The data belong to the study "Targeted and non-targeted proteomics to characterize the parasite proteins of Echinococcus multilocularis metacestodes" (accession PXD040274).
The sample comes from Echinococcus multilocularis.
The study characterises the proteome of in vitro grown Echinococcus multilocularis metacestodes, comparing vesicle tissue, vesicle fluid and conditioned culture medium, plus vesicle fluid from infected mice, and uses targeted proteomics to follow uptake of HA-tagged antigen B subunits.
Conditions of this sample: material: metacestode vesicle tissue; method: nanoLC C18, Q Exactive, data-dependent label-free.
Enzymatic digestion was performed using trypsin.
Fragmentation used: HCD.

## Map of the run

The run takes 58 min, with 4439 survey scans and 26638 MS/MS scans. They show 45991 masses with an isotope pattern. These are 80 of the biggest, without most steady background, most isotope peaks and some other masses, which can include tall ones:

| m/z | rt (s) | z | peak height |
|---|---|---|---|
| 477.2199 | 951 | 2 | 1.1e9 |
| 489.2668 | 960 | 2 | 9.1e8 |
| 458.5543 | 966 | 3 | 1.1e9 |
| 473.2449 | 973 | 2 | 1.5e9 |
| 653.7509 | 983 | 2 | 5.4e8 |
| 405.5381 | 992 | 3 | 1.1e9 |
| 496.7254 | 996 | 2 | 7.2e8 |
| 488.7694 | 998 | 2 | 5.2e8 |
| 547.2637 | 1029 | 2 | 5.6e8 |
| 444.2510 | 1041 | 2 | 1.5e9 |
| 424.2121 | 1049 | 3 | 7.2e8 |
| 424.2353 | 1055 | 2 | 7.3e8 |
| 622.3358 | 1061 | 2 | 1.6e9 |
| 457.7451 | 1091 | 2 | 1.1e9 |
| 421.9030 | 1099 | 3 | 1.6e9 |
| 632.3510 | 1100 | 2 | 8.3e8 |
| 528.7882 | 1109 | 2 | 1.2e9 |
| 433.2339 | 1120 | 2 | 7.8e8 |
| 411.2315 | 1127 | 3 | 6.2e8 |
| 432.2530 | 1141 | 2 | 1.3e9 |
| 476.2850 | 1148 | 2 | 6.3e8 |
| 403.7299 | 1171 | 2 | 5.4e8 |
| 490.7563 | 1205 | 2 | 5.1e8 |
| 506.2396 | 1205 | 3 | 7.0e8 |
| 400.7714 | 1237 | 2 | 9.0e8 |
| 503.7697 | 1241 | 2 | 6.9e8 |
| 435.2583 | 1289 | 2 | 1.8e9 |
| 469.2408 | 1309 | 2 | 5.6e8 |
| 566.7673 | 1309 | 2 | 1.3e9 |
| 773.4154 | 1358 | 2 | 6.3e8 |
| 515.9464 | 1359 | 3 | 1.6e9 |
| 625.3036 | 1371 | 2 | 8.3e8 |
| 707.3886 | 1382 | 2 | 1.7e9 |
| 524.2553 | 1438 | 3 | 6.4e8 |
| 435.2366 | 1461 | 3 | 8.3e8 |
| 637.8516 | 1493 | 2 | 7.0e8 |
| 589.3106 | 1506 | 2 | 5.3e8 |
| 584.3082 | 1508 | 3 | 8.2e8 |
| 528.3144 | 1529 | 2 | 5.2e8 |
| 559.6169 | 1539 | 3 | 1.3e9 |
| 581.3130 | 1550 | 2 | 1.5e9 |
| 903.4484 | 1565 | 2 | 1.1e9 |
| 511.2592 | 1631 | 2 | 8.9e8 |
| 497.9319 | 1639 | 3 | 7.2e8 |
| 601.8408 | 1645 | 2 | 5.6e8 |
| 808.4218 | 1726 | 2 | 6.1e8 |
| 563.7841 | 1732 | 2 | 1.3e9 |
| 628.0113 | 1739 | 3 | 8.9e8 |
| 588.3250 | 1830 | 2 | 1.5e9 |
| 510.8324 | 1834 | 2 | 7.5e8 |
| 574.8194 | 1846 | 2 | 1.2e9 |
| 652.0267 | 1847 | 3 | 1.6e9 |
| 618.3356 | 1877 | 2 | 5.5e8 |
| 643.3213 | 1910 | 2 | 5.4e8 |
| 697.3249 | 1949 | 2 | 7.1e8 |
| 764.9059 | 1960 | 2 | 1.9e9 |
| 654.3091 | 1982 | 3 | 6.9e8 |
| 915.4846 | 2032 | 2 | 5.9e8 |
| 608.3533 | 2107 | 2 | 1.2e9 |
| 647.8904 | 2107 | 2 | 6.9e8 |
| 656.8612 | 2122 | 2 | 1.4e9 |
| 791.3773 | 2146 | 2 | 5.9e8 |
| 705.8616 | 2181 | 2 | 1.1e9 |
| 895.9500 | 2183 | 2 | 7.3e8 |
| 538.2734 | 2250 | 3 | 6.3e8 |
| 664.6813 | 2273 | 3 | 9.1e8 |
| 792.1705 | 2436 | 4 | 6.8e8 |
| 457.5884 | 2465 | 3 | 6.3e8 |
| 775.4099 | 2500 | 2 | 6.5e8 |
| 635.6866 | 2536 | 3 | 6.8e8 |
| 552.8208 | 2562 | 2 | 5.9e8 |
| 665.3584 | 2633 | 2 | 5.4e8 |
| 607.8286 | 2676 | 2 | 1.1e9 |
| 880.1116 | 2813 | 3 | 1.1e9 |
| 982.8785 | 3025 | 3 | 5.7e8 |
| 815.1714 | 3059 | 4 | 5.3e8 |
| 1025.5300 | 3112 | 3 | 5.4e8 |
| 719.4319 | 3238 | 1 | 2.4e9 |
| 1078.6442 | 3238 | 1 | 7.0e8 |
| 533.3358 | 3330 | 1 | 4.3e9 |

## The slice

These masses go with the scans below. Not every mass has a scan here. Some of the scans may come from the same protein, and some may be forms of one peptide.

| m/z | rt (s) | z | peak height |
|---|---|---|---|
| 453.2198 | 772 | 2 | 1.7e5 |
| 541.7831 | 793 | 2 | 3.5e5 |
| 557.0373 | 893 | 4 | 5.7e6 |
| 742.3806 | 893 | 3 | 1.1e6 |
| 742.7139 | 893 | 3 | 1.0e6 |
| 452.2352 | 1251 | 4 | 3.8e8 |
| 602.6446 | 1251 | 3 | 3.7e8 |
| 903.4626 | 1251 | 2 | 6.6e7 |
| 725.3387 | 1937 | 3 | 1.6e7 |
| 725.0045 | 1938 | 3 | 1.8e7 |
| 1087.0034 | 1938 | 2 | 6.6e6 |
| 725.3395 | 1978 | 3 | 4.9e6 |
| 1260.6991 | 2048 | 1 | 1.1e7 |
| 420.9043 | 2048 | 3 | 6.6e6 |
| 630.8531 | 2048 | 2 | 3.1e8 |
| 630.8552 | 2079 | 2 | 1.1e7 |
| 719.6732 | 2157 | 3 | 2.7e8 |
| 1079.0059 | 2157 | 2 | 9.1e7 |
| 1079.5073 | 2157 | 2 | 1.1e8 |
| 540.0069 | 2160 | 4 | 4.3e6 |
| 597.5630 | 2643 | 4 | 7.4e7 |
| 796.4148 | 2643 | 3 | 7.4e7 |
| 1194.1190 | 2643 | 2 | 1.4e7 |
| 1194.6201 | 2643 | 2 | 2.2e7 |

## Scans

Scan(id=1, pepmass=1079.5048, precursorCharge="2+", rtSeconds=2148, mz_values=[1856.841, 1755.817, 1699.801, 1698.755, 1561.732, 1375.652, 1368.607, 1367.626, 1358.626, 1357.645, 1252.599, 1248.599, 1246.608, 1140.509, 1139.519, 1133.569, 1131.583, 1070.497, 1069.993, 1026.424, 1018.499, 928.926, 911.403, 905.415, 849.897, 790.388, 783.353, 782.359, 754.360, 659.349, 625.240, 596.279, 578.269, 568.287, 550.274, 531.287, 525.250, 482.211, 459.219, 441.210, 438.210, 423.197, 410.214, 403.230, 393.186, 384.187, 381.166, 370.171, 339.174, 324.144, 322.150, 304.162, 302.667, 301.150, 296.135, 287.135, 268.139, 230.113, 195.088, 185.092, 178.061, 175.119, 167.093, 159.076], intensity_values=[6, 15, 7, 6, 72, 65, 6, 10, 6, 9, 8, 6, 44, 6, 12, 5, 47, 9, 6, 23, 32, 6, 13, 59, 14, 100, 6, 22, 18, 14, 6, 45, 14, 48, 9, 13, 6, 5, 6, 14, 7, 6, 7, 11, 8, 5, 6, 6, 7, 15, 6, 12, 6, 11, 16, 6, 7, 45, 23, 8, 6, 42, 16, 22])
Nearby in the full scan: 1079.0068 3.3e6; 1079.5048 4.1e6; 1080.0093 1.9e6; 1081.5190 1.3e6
Putative IDs:
1. SAAATGHWEDLIDMQQVER at M+1 - 99%
Assignments: 159.08 [b(2)] | 167.09 [GH-CO internal] | 175.12 [y(1)] | 195.09 [GH internal] | 230.11 [b(3)] | 287.14 [y(2)-NH3] | 296.14 [TGH internal] | 301.15 [b(4)] | 304.16 [y(2)] | 324.14 [HW internal] | 381.17 [GHW internal] | 384.19 [b(5)-H2O] | 403.23 [y(3)] | 441.21 [b(6)-H2O] | 459.22 [b(6)] | 482.21 [TGHW internal] | 531.29 [y(4)] | 568.29 [a(7)] | 578.27 [b(7)-H2O] | 596.28 [b(7)] | 659.35 [y(5)] | 754.36 [a(8)] | 782.36 [b(8)] | 790.39 [y(6)] | 849.90 [y(13)(2+)] | 905.42 [y(7)] | 911.40 [b(9)] | 928.93 [y(15)(2+)] | 1018.50 [y(8)] | 1026.42 [b(10)] | 1069.99 [precursor-H2O(2+)] | 1070.50 [precursor-NH3(2+)] | 1131.58 [y(9)] | 1139.52 [b(11)] | 1246.61 [y(10)] | 1252.60 [b(12)] | 1357.65 [y(11)-H2O] | 1358.63 [y(11)-NH3] | 1367.63 [b(13)] | 1375.65 [y(11)] | 1561.73 [y(12)] | 1755.82 [y(14)]

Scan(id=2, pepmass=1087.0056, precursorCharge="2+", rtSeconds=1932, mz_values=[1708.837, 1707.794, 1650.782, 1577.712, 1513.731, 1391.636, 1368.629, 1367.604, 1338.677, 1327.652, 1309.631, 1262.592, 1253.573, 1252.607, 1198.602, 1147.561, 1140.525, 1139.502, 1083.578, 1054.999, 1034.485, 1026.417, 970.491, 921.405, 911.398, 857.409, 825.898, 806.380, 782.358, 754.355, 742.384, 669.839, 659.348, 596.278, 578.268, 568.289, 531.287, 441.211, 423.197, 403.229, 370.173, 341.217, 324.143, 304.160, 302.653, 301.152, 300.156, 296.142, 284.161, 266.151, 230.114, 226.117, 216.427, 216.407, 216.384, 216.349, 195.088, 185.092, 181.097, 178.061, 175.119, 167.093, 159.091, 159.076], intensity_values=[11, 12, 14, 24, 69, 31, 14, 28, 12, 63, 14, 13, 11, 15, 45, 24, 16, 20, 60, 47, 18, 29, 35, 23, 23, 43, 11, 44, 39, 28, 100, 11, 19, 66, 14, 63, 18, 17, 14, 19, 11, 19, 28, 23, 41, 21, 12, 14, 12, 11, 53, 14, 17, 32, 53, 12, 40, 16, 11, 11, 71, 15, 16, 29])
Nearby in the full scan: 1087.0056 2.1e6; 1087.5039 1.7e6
Putative IDs:
1. SAAATGHWEDLIDM(+15.99)QQVER - 99%
Assignments: 159.08 [b(2)] | 159.09 [immonium W] | 175.12 [y(1)] | 230.11 [b(3)] | 301.15 [b(4)] | 304.16 [y(2)] | 403.23 [y(3)] | 441.21 [b(6)-H2O] | 531.29 [y(4)] | 578.27 [b(7)-H2O] | 596.28 [b(7)] | 659.35 [y(5)] | 742.38 [y(6)-CH4SO] | 754.36 [a(8)] | 782.36 [b(8)] | 806.38 [y(6)] | 857.41 [y(7)-CH4SO] | 911.40 [b(9)] | 921.41 [y(7)] | 970.49 [y(8)-CH4SO] | 1026.42 [b(10)] | 1034.49 [y(8)] | 1055.00 [precursor-CH4SO(2+)] | 1083.58 [y(9)-CH4SO] | 1139.50 [b(11)] | 1147.56 [y(9)] | 1198.60 [y(10)-CH4SO] | 1252.61 [b(12)] | 1262.59 [y(10)] | 1327.65 [y(11)-CH4SO] | 1367.60 [b(13)] | 1391.64 [y(11)] | 1513.73 [y(12)-CH4SO] | 1577.71 [y(12)] | 1650.78 [y(13)-CH4SO] | 1707.79 [y(14)-CH4SO]

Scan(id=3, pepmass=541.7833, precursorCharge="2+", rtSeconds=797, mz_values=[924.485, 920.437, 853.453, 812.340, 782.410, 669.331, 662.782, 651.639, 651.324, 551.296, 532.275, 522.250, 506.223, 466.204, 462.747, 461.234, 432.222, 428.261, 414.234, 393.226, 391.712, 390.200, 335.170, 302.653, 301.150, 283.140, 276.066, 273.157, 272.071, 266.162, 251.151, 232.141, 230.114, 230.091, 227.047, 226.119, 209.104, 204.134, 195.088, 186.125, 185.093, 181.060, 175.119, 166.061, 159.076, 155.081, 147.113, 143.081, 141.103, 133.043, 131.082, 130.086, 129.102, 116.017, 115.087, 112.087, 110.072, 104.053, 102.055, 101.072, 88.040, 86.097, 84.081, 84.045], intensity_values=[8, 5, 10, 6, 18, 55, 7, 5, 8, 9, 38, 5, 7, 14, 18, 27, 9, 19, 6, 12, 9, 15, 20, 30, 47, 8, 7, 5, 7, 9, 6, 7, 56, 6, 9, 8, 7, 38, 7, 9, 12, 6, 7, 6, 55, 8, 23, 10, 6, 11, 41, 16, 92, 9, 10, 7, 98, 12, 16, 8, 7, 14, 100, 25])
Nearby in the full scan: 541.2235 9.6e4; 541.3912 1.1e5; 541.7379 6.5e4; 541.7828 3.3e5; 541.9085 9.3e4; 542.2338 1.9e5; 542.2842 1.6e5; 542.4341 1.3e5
Putative IDs:
1. SAAAIHAAGEGK - 99%
Assignments: 84.05 [immonium E-H2O] | 84.08 [immonium K-NH3] | 86.10 [immonium L/I] | 102.06 [immonium E] | 110.07 [immonium H] | 115.09 [AA-CO internal] | 129.10 [y(1)-H2O] | 130.09 [y(1)-NH3] | 131.08 [a(2)] | 143.08 [AA internal] | 147.11 [y(1)] | 159.08 [b(2)] | 186.13 [y(2)-H2O] | 204.13 [y(2)] | 209.10 [HA internal] | 230.11 [b(3)] | 251.15 [IH internal] | 273.16 [a(4)] | 283.14 [b(4)-H2O] | 301.15 [b(4)] | 335.17 [y(7)(2+)] | 390.20 [y(4)] | 391.71 [y(8)(2+)] | 393.23 [AAIH internal] | 414.23 [b(5)] | 461.23 [y(5)] | 462.75 [y(10)(2+)] | 532.28 [y(6)] | 551.30 [b(6)] | 651.32 [y(7)-H2O] | 669.33 [y(7)] | 782.41 [y(8)] | 853.45 [y(9)] | 924.49 [y(10)]

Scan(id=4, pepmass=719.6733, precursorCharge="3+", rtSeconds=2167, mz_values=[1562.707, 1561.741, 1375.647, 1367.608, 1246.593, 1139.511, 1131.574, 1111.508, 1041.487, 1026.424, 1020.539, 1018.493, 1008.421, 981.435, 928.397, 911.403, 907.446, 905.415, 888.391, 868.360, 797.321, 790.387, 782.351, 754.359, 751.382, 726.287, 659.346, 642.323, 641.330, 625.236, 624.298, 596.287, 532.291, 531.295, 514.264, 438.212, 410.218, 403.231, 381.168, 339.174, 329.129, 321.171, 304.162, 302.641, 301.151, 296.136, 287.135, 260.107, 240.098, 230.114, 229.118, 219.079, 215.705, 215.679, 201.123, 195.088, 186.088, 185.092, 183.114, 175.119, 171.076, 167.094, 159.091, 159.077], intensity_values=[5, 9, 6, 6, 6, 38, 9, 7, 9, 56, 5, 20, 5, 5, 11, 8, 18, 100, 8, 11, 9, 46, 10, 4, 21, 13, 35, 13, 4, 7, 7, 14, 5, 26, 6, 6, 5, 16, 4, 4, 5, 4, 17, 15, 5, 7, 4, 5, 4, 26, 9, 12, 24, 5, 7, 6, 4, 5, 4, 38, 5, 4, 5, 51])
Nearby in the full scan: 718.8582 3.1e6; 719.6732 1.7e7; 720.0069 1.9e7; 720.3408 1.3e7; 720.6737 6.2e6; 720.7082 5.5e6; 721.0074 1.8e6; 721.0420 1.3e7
Compared with scan 2, this peptide measures about 16.00 Da lighter. Shared peaks include that scan's b(10), b(11), b(13), y(1), y(2), y(3), y(4) and y(5). Moved by the same mass: scan 2's y(6) to 790.39, y(7) to 905.42, y(8) to 1018.49, y(9) to 1131.57, y(10) to 1246.59.
Putative IDs:
1. SAAATGHWEDLIDMQQVER - 99%
Assignments: 159.08 [b(2)] | 159.09 [immonium W] | 167.09 [GH-CO internal] | 175.12 [y(1)] | 195.09 [GH internal] | 201.12 [DL-CO internal] | 229.12 [DL internal] | 230.11 [b(3)] | 260.11 [MQ internal] | 287.14 [y(2)-NH3] | 296.14 [TGH internal] | 301.15 [b(4)] | 304.16 [y(2)] | 321.17 [y(5)-H2O(2+)] | 381.17 [GHW internal] | 403.23 [y(3)] | 514.26 [y(4)-NH3] | 531.30 [y(4)] | 596.29 [b(7)] | 641.33 [y(5)-H2O] | 642.32 [y(5)-NH3] | 659.35 [y(5)] | 754.36 [a(8)] | 782.35 [b(8)] | 790.39 [y(6)] | 888.39 [y(7)-NH3] | 905.42 [y(7)] | 911.40 [b(9)] | 1008.42 [b(10)-H2O] | 1018.49 [y(8)] | 1026.42 [b(10)] | 1131.57 [y(9)] | 1139.51 [b(11)] | 1246.59 [y(10)] | 1367.61 [b(13)] | 1375.65 [y(11)] | 1561.74 [y(12)]

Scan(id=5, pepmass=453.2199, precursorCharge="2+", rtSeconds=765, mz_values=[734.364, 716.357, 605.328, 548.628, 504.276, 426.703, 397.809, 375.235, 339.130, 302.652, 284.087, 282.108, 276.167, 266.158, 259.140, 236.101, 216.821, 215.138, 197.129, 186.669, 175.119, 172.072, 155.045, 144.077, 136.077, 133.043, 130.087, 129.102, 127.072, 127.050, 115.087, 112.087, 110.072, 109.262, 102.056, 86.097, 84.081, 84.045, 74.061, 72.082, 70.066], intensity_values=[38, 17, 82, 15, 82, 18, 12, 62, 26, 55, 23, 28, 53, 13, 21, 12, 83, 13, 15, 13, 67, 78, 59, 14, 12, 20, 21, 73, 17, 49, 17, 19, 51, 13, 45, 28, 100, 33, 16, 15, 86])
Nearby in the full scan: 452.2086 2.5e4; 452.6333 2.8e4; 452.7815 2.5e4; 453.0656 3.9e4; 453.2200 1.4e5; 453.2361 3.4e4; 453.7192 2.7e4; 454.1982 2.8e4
Putative IDs:
1. GNETEVTR - 99%
Assignments: 72.08 [immonium V] | 74.06 [immonium T] | 84.05 [immonium E-H2O] | 102.06 [immonium E] | 112.09 [immonium R-NH3] | 144.08 [a(2)] | 155.05 [b(2)-NH3] | 172.07 [b(2)] | 175.12 [y(1)] | 259.14 [y(2)-NH3] | 276.17 [y(2)] | 284.09 [b(3)-NH3] | 375.24 [y(3)] | 504.28 [y(4)] | 605.33 [y(5)] | 716.36 [y(6)-H2O] | 734.36 [y(6)]

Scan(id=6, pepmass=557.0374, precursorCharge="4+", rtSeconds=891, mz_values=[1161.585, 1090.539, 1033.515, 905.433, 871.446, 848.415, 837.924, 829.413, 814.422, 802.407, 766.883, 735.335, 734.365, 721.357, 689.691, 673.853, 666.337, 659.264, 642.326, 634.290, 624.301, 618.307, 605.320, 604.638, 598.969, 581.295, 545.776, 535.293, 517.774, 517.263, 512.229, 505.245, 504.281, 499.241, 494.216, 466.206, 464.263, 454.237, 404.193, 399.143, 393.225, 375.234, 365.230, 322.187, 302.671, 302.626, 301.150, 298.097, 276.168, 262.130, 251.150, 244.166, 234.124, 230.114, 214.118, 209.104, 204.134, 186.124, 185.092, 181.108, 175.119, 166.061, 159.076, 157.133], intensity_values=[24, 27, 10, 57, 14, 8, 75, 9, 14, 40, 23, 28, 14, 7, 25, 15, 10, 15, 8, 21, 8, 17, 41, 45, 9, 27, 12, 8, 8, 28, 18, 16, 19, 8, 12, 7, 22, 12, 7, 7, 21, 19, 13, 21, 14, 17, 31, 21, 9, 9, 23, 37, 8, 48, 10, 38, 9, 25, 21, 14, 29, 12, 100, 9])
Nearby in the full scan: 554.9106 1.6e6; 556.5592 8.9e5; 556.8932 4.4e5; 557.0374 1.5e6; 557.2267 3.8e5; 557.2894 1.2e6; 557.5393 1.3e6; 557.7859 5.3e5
Compared with scan 3, the neutral mass is about 1142.57 Da heavier. Recurring here: that scan's b(2), b(3) and b(4).
Putative IDs:
1. SAAAIHAAGEGKAGKGNETEVTR - 99%
Assignments: 159.08 [b(2)] | 175.12 [y(1)] | 181.11 [HA-CO internal] | 186.12 [GK internal] | 209.10 [HA internal] | 214.12 [AAA internal] | 230.11 [b(3)] | 251.15 [IH internal] | 276.17 [y(2)] | 301.15 [b(4)] | 322.19 [AIH internal] | 375.23 [y(3)] | 393.23 [AAIH internal] | 504.28 [y(4)] | 517.26 [y(9)(2+)] | 545.78 [y(10)(2+)] | 581.30 [y(11)(2+)] | 604.64 [y(18)(3+)] | 605.32 [y(5)] | 642.33 [y(19)(3+)] | 673.85 [y(13)(2+)] | 689.69 [y(21)(3+)] | 734.37 [y(6)] | 766.88 [y(15)(2+)] | 802.41 [y(16)(2+)] | 829.41 [y(17)-NH3(2+)] | 837.92 [y(17)(2+)] | 848.42 [y(7)] | 905.43 [y(8)] | 1033.52 [y(9)] | 1090.54 [y(10)] | 1161.59 [y(11)]
Looks chimeric with: C(+57.02)HTIM(+15.99)NC(+57.02)TETC(+57.02)PK, charge 3, m/z 556.56; its peaks: 244.17 [y(2)] | 298.10 [b(2)] | 399.14 [b(3)] | 404.19 [y(3)] | 505.25 [y(4)] | 512.23 [b(4)] | 659.26 [b(5)] | 735.34 [y(6)]

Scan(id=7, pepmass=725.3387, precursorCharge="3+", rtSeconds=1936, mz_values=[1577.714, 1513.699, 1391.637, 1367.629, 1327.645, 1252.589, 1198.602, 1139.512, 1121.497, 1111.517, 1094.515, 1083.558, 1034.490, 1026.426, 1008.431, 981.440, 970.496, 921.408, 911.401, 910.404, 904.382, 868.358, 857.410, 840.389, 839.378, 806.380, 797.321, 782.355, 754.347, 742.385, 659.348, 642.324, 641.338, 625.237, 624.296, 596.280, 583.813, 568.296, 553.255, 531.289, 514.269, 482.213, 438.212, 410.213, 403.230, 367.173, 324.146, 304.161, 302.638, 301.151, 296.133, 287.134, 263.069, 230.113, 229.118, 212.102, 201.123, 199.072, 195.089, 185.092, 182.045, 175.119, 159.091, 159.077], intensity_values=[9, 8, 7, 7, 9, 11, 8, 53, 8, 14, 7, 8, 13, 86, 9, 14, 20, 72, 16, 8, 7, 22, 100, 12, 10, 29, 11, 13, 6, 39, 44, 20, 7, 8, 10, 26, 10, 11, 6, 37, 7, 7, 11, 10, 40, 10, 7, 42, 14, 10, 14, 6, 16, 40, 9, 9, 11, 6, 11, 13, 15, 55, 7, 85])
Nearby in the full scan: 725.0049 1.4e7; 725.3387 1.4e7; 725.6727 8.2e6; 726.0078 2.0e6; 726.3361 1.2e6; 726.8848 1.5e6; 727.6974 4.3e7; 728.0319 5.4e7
Putative IDs:
1. SAAATGHWEDLIDM(+15.99)QQVER at M+1 - 99%
Assignments: 159.08 [b(2)] | 159.09 [immonium W] | 175.12 [y(1)] | 195.09 [GH internal] | 201.12 [DL-CO internal] | 212.10 [b(3)-H2O] | 229.12 [DL internal] | 230.11 [b(3)] | 263.07 [DM(+15.99) internal] | 287.13 [y(2)-NH3] | 296.13 [TGH internal] | 301.15 [b(4)] | 304.16 [y(2)] | 324.15 [HW internal] | 367.17 [ATGH internal] | 403.23 [y(3)] | 482.21 [TGHW internal] | 531.29 [y(4)] | 596.28 [b(7)] | 641.34 [y(5)-H2O] | 642.32 [y(5)-NH3] | 659.35 [y(5)] | 742.39 [y(6)-CH4SO] | 782.36 [b(8)] | 806.38 [y(6)] | 857.41 [y(7)-CH4SO] | 904.38 [y(7)-NH3] | 911.40 [b(9)] | 921.41 [y(7)] | 970.50 [y(8)-CH4SO] | 1026.43 [b(10)] | 1034.49 [y(8)] | 1111.52 [a(11)] | 1121.50 [b(11)-H2O] | 1139.51 [b(11)] | 1198.60 [y(10)-CH4SO] | 1252.59 [b(12)] | 1327.65 [y(11)-CH4SO] | 1367.63 [b(13)] | 1391.64 [y(11)] | 1577.71 [y(12)]

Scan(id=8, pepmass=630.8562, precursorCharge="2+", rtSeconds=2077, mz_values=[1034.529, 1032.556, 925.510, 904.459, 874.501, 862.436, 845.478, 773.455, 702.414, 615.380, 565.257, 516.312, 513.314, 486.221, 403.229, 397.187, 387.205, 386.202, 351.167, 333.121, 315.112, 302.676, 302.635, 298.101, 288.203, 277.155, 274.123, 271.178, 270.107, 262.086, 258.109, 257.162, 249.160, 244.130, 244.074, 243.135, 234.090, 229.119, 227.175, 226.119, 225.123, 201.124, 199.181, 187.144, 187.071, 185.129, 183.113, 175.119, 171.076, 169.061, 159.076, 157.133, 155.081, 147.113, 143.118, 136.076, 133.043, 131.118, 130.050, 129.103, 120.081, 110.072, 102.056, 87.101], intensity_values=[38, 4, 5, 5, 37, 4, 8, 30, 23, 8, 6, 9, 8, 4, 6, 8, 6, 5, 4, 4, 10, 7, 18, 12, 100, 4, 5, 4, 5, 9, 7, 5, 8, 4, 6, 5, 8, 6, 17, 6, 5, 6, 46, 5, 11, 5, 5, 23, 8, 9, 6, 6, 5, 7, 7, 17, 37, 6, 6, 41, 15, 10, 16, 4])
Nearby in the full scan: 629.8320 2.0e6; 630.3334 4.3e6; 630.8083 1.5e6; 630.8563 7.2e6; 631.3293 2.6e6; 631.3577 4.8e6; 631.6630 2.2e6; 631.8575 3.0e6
Putative IDs:
1. ILC(+57.02)TASVLDIR - 99%
Assignments: 133.04 [immonium C(cam)] | 159.08 [AS internal] | 175.12 [y(1)] | 199.18 [a(2)] | 201.12 [LD-CO internal] | 227.18 [b(2)] | 229.12 [LD internal] | 234.09 [C(+57.02)T-CO internal] | 244.07 [C(+57.02)T-H2O internal] | 262.09 [C(+57.02)T internal] | 271.18 [y(2)-NH3] | 274.12 [LC(+57.02) internal] | 288.20 [y(2)] | 315.11 [C(+57.02)TA-H2O internal] | 333.12 [C(+57.02)TA internal] | 386.20 [y(3)-NH3] | 387.21 [b(3)] | 403.23 [y(3)] | 516.31 [y(4)] | 615.38 [y(5)] | 702.41 [y(6)] | 773.46 [y(7)] | 874.50 [y(8)] | 1034.53 [y(9)]

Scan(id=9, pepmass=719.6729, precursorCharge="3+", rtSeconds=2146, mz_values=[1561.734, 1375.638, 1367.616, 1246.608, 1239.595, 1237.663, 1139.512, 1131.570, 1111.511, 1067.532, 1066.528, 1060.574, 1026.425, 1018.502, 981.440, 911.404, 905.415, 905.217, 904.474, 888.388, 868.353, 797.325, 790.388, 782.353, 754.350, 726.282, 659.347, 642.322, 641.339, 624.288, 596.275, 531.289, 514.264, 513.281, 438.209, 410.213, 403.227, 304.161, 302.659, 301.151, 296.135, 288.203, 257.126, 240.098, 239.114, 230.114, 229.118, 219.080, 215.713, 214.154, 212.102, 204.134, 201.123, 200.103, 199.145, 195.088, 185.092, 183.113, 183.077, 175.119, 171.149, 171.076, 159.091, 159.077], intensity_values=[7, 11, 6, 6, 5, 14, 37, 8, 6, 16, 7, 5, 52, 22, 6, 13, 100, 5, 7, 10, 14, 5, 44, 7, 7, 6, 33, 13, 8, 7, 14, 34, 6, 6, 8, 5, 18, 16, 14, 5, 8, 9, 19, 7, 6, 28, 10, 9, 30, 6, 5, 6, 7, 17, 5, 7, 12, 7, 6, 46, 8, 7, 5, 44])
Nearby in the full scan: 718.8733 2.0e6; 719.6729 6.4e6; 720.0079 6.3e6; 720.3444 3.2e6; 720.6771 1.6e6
The same precursor as scan 4 and at about the same time. Shared peaks include that scan's y(5), y(6), y(7), y(8), y(9), y(10), y(11) and y(12).
Putative IDs:
1. SAAATGHWEDLIDMQQVER - 99%
Assignments: 159.08 [b(2)] | 159.09 [immonium W] | 175.12 [y(1)] | 195.09 [GH internal] | 201.12 [DL-CO internal] | 212.10 [b(3)-H2O] | 229.12 [DL internal] | 230.11 [b(3)] | 257.13 [QQ internal] | 296.14 [TGH internal] | 301.15 [b(4)] | 304.16 [y(2)] | 403.23 [y(3)] | 513.28 [y(4)-H2O] | 514.26 [y(4)-NH3] | 531.29 [y(4)] | 596.28 [b(7)] | 641.34 [y(5)-H2O] | 642.32 [y(5)-NH3] | 659.35 [y(5)] | 782.35 [b(8)] | 790.39 [y(6)] | 888.39 [y(7)-NH3] | 905.42 [y(7)] | 911.40 [b(9)] | 1018.50 [y(8)] | 1026.43 [b(10)] | 1111.51 [a(11)] | 1131.57 [y(9)] | 1139.51 [b(11)] | 1246.61 [y(10)] | 1367.62 [b(13)] | 1375.64 [y(11)] | 1561.73 [y(12)]

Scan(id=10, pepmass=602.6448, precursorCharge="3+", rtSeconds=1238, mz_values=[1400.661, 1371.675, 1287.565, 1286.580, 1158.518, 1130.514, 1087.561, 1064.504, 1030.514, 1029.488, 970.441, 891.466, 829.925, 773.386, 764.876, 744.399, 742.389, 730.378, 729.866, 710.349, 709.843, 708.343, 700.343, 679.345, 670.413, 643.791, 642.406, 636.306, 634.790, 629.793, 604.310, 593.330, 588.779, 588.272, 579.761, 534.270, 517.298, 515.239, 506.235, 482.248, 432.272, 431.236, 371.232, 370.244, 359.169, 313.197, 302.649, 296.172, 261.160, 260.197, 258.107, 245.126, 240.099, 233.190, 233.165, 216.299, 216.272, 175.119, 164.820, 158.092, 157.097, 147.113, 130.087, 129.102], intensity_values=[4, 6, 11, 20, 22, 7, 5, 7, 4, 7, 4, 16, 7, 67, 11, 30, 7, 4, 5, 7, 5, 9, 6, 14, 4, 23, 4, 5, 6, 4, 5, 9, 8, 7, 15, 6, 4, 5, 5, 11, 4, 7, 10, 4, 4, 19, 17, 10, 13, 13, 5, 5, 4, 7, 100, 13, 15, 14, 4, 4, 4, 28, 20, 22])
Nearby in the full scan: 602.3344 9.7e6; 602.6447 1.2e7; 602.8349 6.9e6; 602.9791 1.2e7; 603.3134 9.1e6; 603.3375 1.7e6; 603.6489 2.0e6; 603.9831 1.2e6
Putative IDs:
1. FISTHRPEYSAEQIK - 99%
Assignments: 129.10 [y(1)-H2O] | 130.09 [y(1)-NH3] | 147.11 [y(1)] | 233.17 [a(2)] | 240.10 [EQ-H2O internal] | 258.11 [EQ internal] | 260.20 [y(2)] | 261.16 [b(2)] | 370.24 [y(3)-H2O] | 371.23 [y(3)-NH3] | 482.25 [STHR internal] | 517.30 [y(4)] | 636.31 [b(11)-H2O(2+)] | 679.35 [y(11)(2+)] | 709.84 [b(12)(2+)] | 710.35 [b(12)(2+)+i] | 729.87 [y(12)(2+)] | 742.39 [b(6)] | 773.39 [y(13)(2+)] | 829.93 [y(14)(2+)] | 1400.66 [b(12)-H2O]

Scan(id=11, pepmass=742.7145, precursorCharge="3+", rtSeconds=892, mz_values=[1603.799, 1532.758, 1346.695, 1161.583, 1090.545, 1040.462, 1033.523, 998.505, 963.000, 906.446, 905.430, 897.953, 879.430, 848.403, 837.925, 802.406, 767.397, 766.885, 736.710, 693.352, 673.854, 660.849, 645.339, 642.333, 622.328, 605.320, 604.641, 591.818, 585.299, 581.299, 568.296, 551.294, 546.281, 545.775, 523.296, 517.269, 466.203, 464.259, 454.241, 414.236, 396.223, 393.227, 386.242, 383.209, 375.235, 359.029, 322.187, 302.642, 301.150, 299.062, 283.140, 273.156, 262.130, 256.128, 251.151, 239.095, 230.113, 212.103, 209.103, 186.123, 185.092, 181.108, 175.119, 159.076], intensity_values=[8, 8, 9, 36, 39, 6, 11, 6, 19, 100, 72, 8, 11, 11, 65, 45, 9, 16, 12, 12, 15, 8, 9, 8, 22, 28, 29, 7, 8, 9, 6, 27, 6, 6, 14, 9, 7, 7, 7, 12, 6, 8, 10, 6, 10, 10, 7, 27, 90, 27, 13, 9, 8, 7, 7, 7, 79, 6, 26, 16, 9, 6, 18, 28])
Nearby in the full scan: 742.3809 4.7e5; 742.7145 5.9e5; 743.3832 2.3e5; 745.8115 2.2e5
Putative IDs:
1. SAAAIHAAGEGKAGKGNETEVTR at M+1 - 99%
Assignments: 159.08 [b(2)] | 175.12 [y(1)] | 181.11 [HA-CO internal] | 186.12 [GK internal] | 209.10 [HA internal] | 212.10 [b(3)-H2O] | 230.11 [b(3)] | 251.15 [IH internal] | 273.16 [a(4)] | 283.14 [b(4)-H2O] | 301.15 [b(4)] | 322.19 [AIH internal] | 375.24 [y(3)] | 393.23 [AAIH internal] | 396.22 [b(5)-H2O] | 414.24 [b(5)] | 517.27 [y(9)(2+)] | 523.30 [a(6)] | 545.78 [y(10)(2+)] | 546.28 [y(10)(2+)+i] | 551.29 [b(6)] | 568.30 [b(13)(2+)] | 581.30 [y(11)(2+)] | 605.32 [y(5)] | 622.33 [b(7)] | 645.34 [y(12)(2+)] | 660.85 [b(15)(2+)] | 673.85 [y(13)(2+)] | 736.71 [precursor-NH3(3+)] | 766.89 [y(15)(2+)] | 802.41 [y(16)(2+)] | 837.93 [y(17)(2+)] | 848.40 [y(7)] | 879.43 [b(10)] | 897.95 [y(18)-NH3(2+)] | 905.43 [y(8)] | 906.45 [y(18)(2+)] | 963.00 [y(19)(2+)] | 998.51 [y(20)(2+)] | 1033.52 [y(9)] | 1090.55 [y(10)] | 1161.58 [y(11)] | 1346.70 [y(13)] | 1532.76 [y(15)] | 1603.80 [y(16)]

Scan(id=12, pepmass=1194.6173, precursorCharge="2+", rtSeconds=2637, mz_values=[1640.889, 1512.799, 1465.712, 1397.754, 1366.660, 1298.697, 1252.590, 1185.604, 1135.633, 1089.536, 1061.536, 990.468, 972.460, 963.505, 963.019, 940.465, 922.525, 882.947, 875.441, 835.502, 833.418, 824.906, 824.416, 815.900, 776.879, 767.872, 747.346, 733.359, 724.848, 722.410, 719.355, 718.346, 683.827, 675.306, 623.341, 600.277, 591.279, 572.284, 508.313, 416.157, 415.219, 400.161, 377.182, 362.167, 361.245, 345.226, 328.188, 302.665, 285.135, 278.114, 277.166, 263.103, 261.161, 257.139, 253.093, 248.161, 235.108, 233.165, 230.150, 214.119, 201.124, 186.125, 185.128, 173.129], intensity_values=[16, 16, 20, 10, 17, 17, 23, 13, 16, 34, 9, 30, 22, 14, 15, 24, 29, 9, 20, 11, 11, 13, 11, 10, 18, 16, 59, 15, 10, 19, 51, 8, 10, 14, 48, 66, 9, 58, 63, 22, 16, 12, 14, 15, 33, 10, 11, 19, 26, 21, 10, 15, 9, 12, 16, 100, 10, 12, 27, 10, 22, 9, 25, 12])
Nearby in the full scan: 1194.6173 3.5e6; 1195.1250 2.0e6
Putative IDs:
1. AIYDHFKDVYNVSLVDFITK at M+1 - 99%
Assignments: 173.13 [SL-CO internal] | 185.13 [b(2)] | 186.13 [NV-CO internal] | 201.12 [SL internal] | 214.12 [NV internal] | 230.15 [y(2)-H2O] | 233.17 [FI-CO internal] | 235.11 [DF-CO internal] | 248.16 [y(2)] | 253.09 [DH internal] | 257.14 [HF-CO internal] | 261.16 [FI internal] | 263.10 [DF internal] | 278.11 [YN internal] | 285.14 [HF internal] | 328.19 [LVD internal] | 361.25 [y(3)] | 377.18 [VYN internal] | 400.16 [DHF internal] | 415.22 [SLVD internal] | 416.16 [YDH internal] | 508.31 [y(4)] | 572.28 [a(5)] | 600.28 [b(5)] | 623.34 [y(5)] | 675.31 [b(11)-NH3(2+)] | 683.83 [b(11)(2+)] | 719.36 [a(6)] | 722.41 [y(6)] | 724.85 [b(12)-NH3(2+)] | 733.36 [b(12)(2+)] | 747.35 [b(6)] | 767.87 [b(13)-H2O(2+)] | 776.88 [b(13)(2+)] | 824.42 [b(14)-H2O(2+)] | 824.91 [b(14)-NH3(2+)] | 833.42 [b(14)(2+)] | 875.44 [b(7)] | 882.95 [b(15)(2+)] | 922.53 [y(8)] | 940.47 [b(16)(2+)] | 963.02 [y(16)(2+)] | 972.46 [b(8)-H2O] | 990.47 [b(8)] | 1061.54 [b(18)-H2O(2+)] | 1089.54 [b(9)] | 1135.63 [y(10)] | 1185.60 [precursor-NH3(2+)] | 1252.59 [b(10)] | 1298.70 [y(11)] | 1465.71 [b(12)] | 1512.80 [y(13)] | 1640.89 [y(14)]

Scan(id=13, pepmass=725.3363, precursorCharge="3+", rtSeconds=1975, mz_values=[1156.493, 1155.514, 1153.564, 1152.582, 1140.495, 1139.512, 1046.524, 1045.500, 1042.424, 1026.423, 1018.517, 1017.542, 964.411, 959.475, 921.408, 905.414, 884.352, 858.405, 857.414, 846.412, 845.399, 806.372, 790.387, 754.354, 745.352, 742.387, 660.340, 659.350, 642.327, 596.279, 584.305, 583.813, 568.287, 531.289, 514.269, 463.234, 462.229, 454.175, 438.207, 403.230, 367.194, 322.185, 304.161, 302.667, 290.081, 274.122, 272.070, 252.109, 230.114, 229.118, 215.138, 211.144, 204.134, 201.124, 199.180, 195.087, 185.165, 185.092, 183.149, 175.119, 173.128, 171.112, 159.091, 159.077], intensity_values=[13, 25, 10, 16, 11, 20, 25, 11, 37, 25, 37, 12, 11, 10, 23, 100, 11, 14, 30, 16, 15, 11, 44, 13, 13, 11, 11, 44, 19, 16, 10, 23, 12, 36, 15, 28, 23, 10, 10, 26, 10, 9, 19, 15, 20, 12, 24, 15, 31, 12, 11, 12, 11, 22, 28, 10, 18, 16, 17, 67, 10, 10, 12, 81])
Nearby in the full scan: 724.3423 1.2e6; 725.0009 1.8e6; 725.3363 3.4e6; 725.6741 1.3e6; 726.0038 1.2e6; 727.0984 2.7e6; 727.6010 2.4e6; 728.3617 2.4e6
Putative IDs:
1. SAAATGHW(+15.99)EDLIDMQQVER at M+1 - 95%
Assignments: 159.08 [b(2)] | 159.09 [immonium W] | 175.12 [y(1)] | 195.09 [GH internal] | 201.12 [DL-CO internal] | 229.12 [DL internal] | 230.11 [b(3)] | 304.16 [y(2)] | 403.23 [y(3)] | 531.29 [y(4)] | 568.29 [a(7)] | 596.28 [b(7)] | 642.33 [y(5)-NH3] | 659.35 [y(5)] | 790.39 [y(6)] | 905.41 [y(7)] | 1042.42 [b(10)] | 1155.51 [b(11)]

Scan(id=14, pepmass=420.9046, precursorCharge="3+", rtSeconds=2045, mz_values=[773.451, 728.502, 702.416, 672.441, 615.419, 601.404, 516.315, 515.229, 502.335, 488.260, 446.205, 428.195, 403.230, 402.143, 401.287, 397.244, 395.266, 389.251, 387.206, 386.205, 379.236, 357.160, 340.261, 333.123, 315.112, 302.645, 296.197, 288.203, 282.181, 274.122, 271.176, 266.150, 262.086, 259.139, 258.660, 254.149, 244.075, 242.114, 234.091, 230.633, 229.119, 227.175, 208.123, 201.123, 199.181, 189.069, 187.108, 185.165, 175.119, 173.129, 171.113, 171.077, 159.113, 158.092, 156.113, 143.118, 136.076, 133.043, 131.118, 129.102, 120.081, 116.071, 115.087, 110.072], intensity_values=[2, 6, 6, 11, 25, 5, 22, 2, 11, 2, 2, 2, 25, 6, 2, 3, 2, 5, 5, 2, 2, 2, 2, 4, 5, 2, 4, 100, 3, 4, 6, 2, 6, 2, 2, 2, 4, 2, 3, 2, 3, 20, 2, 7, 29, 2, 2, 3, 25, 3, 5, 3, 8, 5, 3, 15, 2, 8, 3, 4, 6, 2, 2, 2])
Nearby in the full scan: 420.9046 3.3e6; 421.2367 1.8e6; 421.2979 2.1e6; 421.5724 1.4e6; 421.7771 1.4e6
Same neutral mass as scan 8, at another charge. The peaks in common include scan 8's b(2), b(3), y(1), y(2), y(3), y(4), y(6) and y(7).
Putative IDs:
1. ILC(+57.02)TASVLDIR - 99%
Assignments: 133.04 [immonium C(cam)] | 158.09 [y(1)-NH3] | 159.11 [SV-CO internal] | 175.12 [y(1)] | 187.11 [SV internal] | 199.18 [a(2)] | 201.12 [LD-CO internal] | 227.18 [b(2)] | 229.12 [LD internal] | 234.09 [C(+57.02)T-CO internal] | 244.08 [C(+57.02)T-H2O internal] | 258.66 [y(4)(2+)] | 262.09 [C(+57.02)T internal] | 271.18 [y(2)-NH3] | 274.12 [LC(+57.02) internal] | 288.20 [y(2)] | 315.11 [C(+57.02)TA-H2O internal] | 333.12 [C(+57.02)TA internal] | 386.21 [y(3)-NH3] | 387.21 [b(3)] | 403.23 [y(3)] | 446.21 [LC(+57.02)TA internal] | 516.32 [y(4)] | 702.42 [y(6)] | 773.45 [y(7)]

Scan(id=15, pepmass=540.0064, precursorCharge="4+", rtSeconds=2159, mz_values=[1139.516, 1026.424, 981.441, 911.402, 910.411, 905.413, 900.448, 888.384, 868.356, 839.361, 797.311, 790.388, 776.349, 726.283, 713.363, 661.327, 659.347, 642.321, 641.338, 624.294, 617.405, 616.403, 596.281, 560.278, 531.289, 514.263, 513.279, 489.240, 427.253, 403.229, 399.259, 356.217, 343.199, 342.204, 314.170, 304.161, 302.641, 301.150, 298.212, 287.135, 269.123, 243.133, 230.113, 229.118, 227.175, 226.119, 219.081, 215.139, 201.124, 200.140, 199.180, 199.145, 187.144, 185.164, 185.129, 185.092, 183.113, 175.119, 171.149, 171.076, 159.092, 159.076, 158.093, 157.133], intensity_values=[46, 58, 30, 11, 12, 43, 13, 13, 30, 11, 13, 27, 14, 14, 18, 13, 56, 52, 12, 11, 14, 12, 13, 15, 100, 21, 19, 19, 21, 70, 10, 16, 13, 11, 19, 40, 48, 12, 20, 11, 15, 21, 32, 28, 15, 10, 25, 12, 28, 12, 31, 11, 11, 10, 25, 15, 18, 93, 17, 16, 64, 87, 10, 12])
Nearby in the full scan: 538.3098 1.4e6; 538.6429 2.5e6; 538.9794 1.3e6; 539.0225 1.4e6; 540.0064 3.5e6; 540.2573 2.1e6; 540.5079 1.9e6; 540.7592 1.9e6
Same neutral mass as scan 9, in a different charge state and at about the same time. The peaks in common include that scan's b(11), y(1), y(2), y(3), y(4), y(5), y(6) and y(7).
Putative IDs:
1. SAAATGHWEDLIDMQQVER - 99%
Assignments: 158.09 [y(1)-NH3] | 159.08 [b(2)] | 159.09 [immonium W] | 175.12 [y(1)] | 199.18 [LI-CO internal] | 201.12 [DL-CO internal] | 227.18 [LI internal] | 229.12 [DL internal] | 230.11 [b(3)] | 287.14 [y(2)-NH3] | 301.15 [b(4)] | 304.16 [y(2)] | 342.20 [DLI internal] | 403.23 [y(3)] | 513.28 [y(4)-H2O] | 514.26 [y(4)-NH3] | 531.29 [y(4)] | 596.28 [b(7)] | 641.34 [y(5)-H2O] | 642.32 [y(5)-NH3] | 659.35 [y(5)] | 790.39 [y(6)] | 888.38 [y(7)-NH3] | 905.41 [y(7)] | 911.40 [b(9)] | 1026.42 [b(10)] | 1139.52 [b(11)]

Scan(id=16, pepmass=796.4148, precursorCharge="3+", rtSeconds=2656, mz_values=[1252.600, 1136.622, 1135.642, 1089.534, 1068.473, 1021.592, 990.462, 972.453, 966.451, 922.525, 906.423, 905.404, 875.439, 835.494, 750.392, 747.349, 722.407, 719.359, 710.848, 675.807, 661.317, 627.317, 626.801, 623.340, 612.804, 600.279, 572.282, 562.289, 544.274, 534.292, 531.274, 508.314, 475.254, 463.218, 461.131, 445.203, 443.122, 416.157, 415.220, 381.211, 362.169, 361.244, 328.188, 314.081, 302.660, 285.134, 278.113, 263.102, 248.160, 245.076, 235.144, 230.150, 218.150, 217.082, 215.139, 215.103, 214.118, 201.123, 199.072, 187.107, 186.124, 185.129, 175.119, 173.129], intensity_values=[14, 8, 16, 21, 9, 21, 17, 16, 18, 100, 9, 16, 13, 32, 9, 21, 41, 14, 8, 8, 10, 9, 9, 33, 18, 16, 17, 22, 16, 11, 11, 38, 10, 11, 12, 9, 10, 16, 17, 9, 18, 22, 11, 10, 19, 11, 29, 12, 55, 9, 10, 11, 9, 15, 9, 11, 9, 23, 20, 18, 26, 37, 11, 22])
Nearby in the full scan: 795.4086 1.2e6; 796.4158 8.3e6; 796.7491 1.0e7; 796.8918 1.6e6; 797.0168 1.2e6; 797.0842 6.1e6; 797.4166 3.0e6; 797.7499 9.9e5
Putative IDs:
1. AIYDHFKDVYNVSLVDFITK - 99%
Assignments: 173.13 [SL-CO internal] | 185.13 [b(2)] | 186.12 [NV-CO internal] | 187.11 [VS internal] | 201.12 [SL internal] | 214.12 [NV internal] | 215.10 [DV internal] | 215.14 [IT internal] | 230.15 [y(2)-H2O] | 248.16 [y(2)] | 263.10 [DF internal] | 278.11 [YN internal] | 285.13 [HF internal] | 328.19 [LVD internal] | 361.24 [y(3)] | 362.17 [VDF internal] | 415.22 [SLVD internal] | 416.16 [YDH internal] | 445.20 [b(4)-H2O] | 463.22 [b(4)] | 475.25 [LVDF internal] | 508.31 [y(4)] | 572.28 [a(5)] | 600.28 [b(5)] | 623.34 [y(5)] | 626.80 [b(10)(2+)] | 722.41 [y(6)] | 747.35 [b(6)] | 835.49 [y(7)] | 875.44 [b(7)] | 922.53 [y(8)] | 972.45 [b(8)-H2O] | 990.46 [b(8)] | 1021.59 [y(9)] | 1089.53 [b(9)] | 1135.64 [y(10)] | 1252.60 [b(10)]

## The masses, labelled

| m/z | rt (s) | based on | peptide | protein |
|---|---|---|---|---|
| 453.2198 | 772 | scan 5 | GNETEVTR | Annexin (A0A087VX61) |
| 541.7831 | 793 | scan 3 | SAAAIHAAGEGK | Annexin (A0A087VX61) |
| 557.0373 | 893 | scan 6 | SAAAIHAAGEGKAGKGNETEVTR | Annexin (A0A087VX61) |
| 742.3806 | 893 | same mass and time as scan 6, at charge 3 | SAAAIHAAGEGKAGKGNETEVTR | Annexin (A0A087VX61) |
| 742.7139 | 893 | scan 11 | SAAAIHAAGEGKAGKGNETEVTR at M+1 | Annexin (A0A087VX61) |
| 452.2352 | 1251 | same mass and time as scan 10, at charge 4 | FISTHRPEYSAEQIK | Annexin (A0A087VX61) |
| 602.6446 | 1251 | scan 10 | FISTHRPEYSAEQIK | Annexin (A0A087VX61) |
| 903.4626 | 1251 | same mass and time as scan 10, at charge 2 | FISTHRPEYSAEQIK | Annexin (A0A087VX61) |
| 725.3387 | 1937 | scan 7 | SAAATGHWEDLIDM(+15.99)QQVER at M+1 | Annexin (A0A087VX61) |
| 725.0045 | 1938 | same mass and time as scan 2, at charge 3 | SAAATGHWEDLIDM(+15.99)QQVER | Annexin (A0A087VX61) |
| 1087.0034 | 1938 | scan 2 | SAAATGHWEDLIDM(+15.99)QQVER | Annexin (A0A087VX61) |
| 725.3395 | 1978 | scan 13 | SAAATGHW(+15.99)EDLIDMQQVER at M+1 | Annexin (A0A087VX61) |
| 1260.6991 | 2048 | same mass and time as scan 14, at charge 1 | ILC(+57.02)TASVLDIR | Annexin (A0A087VX61) |
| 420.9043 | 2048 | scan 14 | ILC(+57.02)TASVLDIR | Annexin (A0A087VX61) |
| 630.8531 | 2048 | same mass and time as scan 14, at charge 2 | ILC(+57.02)TASVLDIR | Annexin (A0A087VX61) |
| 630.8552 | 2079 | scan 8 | ILC(+57.02)TASVLDIR | Annexin (A0A087VX61) |
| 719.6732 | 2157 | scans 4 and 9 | SAAATGHWEDLIDMQQVER | Annexin (A0A087VX61) |
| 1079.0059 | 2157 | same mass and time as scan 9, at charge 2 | SAAATGHWEDLIDMQQVER | Annexin (A0A087VX61) |
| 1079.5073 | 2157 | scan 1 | SAAATGHWEDLIDMQQVER at M+1 | Annexin (A0A087VX61) |
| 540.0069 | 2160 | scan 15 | SAAATGHWEDLIDMQQVER | Annexin (A0A087VX61) |
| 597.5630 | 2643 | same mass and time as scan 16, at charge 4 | AIYDHFKDVYNVSLVDFITK | Annexin (A0A087VX61) |
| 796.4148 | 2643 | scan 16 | AIYDHFKDVYNVSLVDFITK | Annexin (A0A087VX61) |
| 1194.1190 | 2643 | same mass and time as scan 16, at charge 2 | AIYDHFKDVYNVSLVDFITK | Annexin (A0A087VX61) |
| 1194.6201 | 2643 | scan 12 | AIYDHFKDVYNVSLVDFITK at M+1 | Annexin (A0A087VX61) |

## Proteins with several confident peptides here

- Scans 1, 2, 3, 4, 5, 6, 7, 8, 9, 10, 11, 12, 13, 14, 15 and 16: 7 peptides of Annexin (EmuJ_000041300, A0A087VX61). These scans cover residues 152-239 of its 331 residues.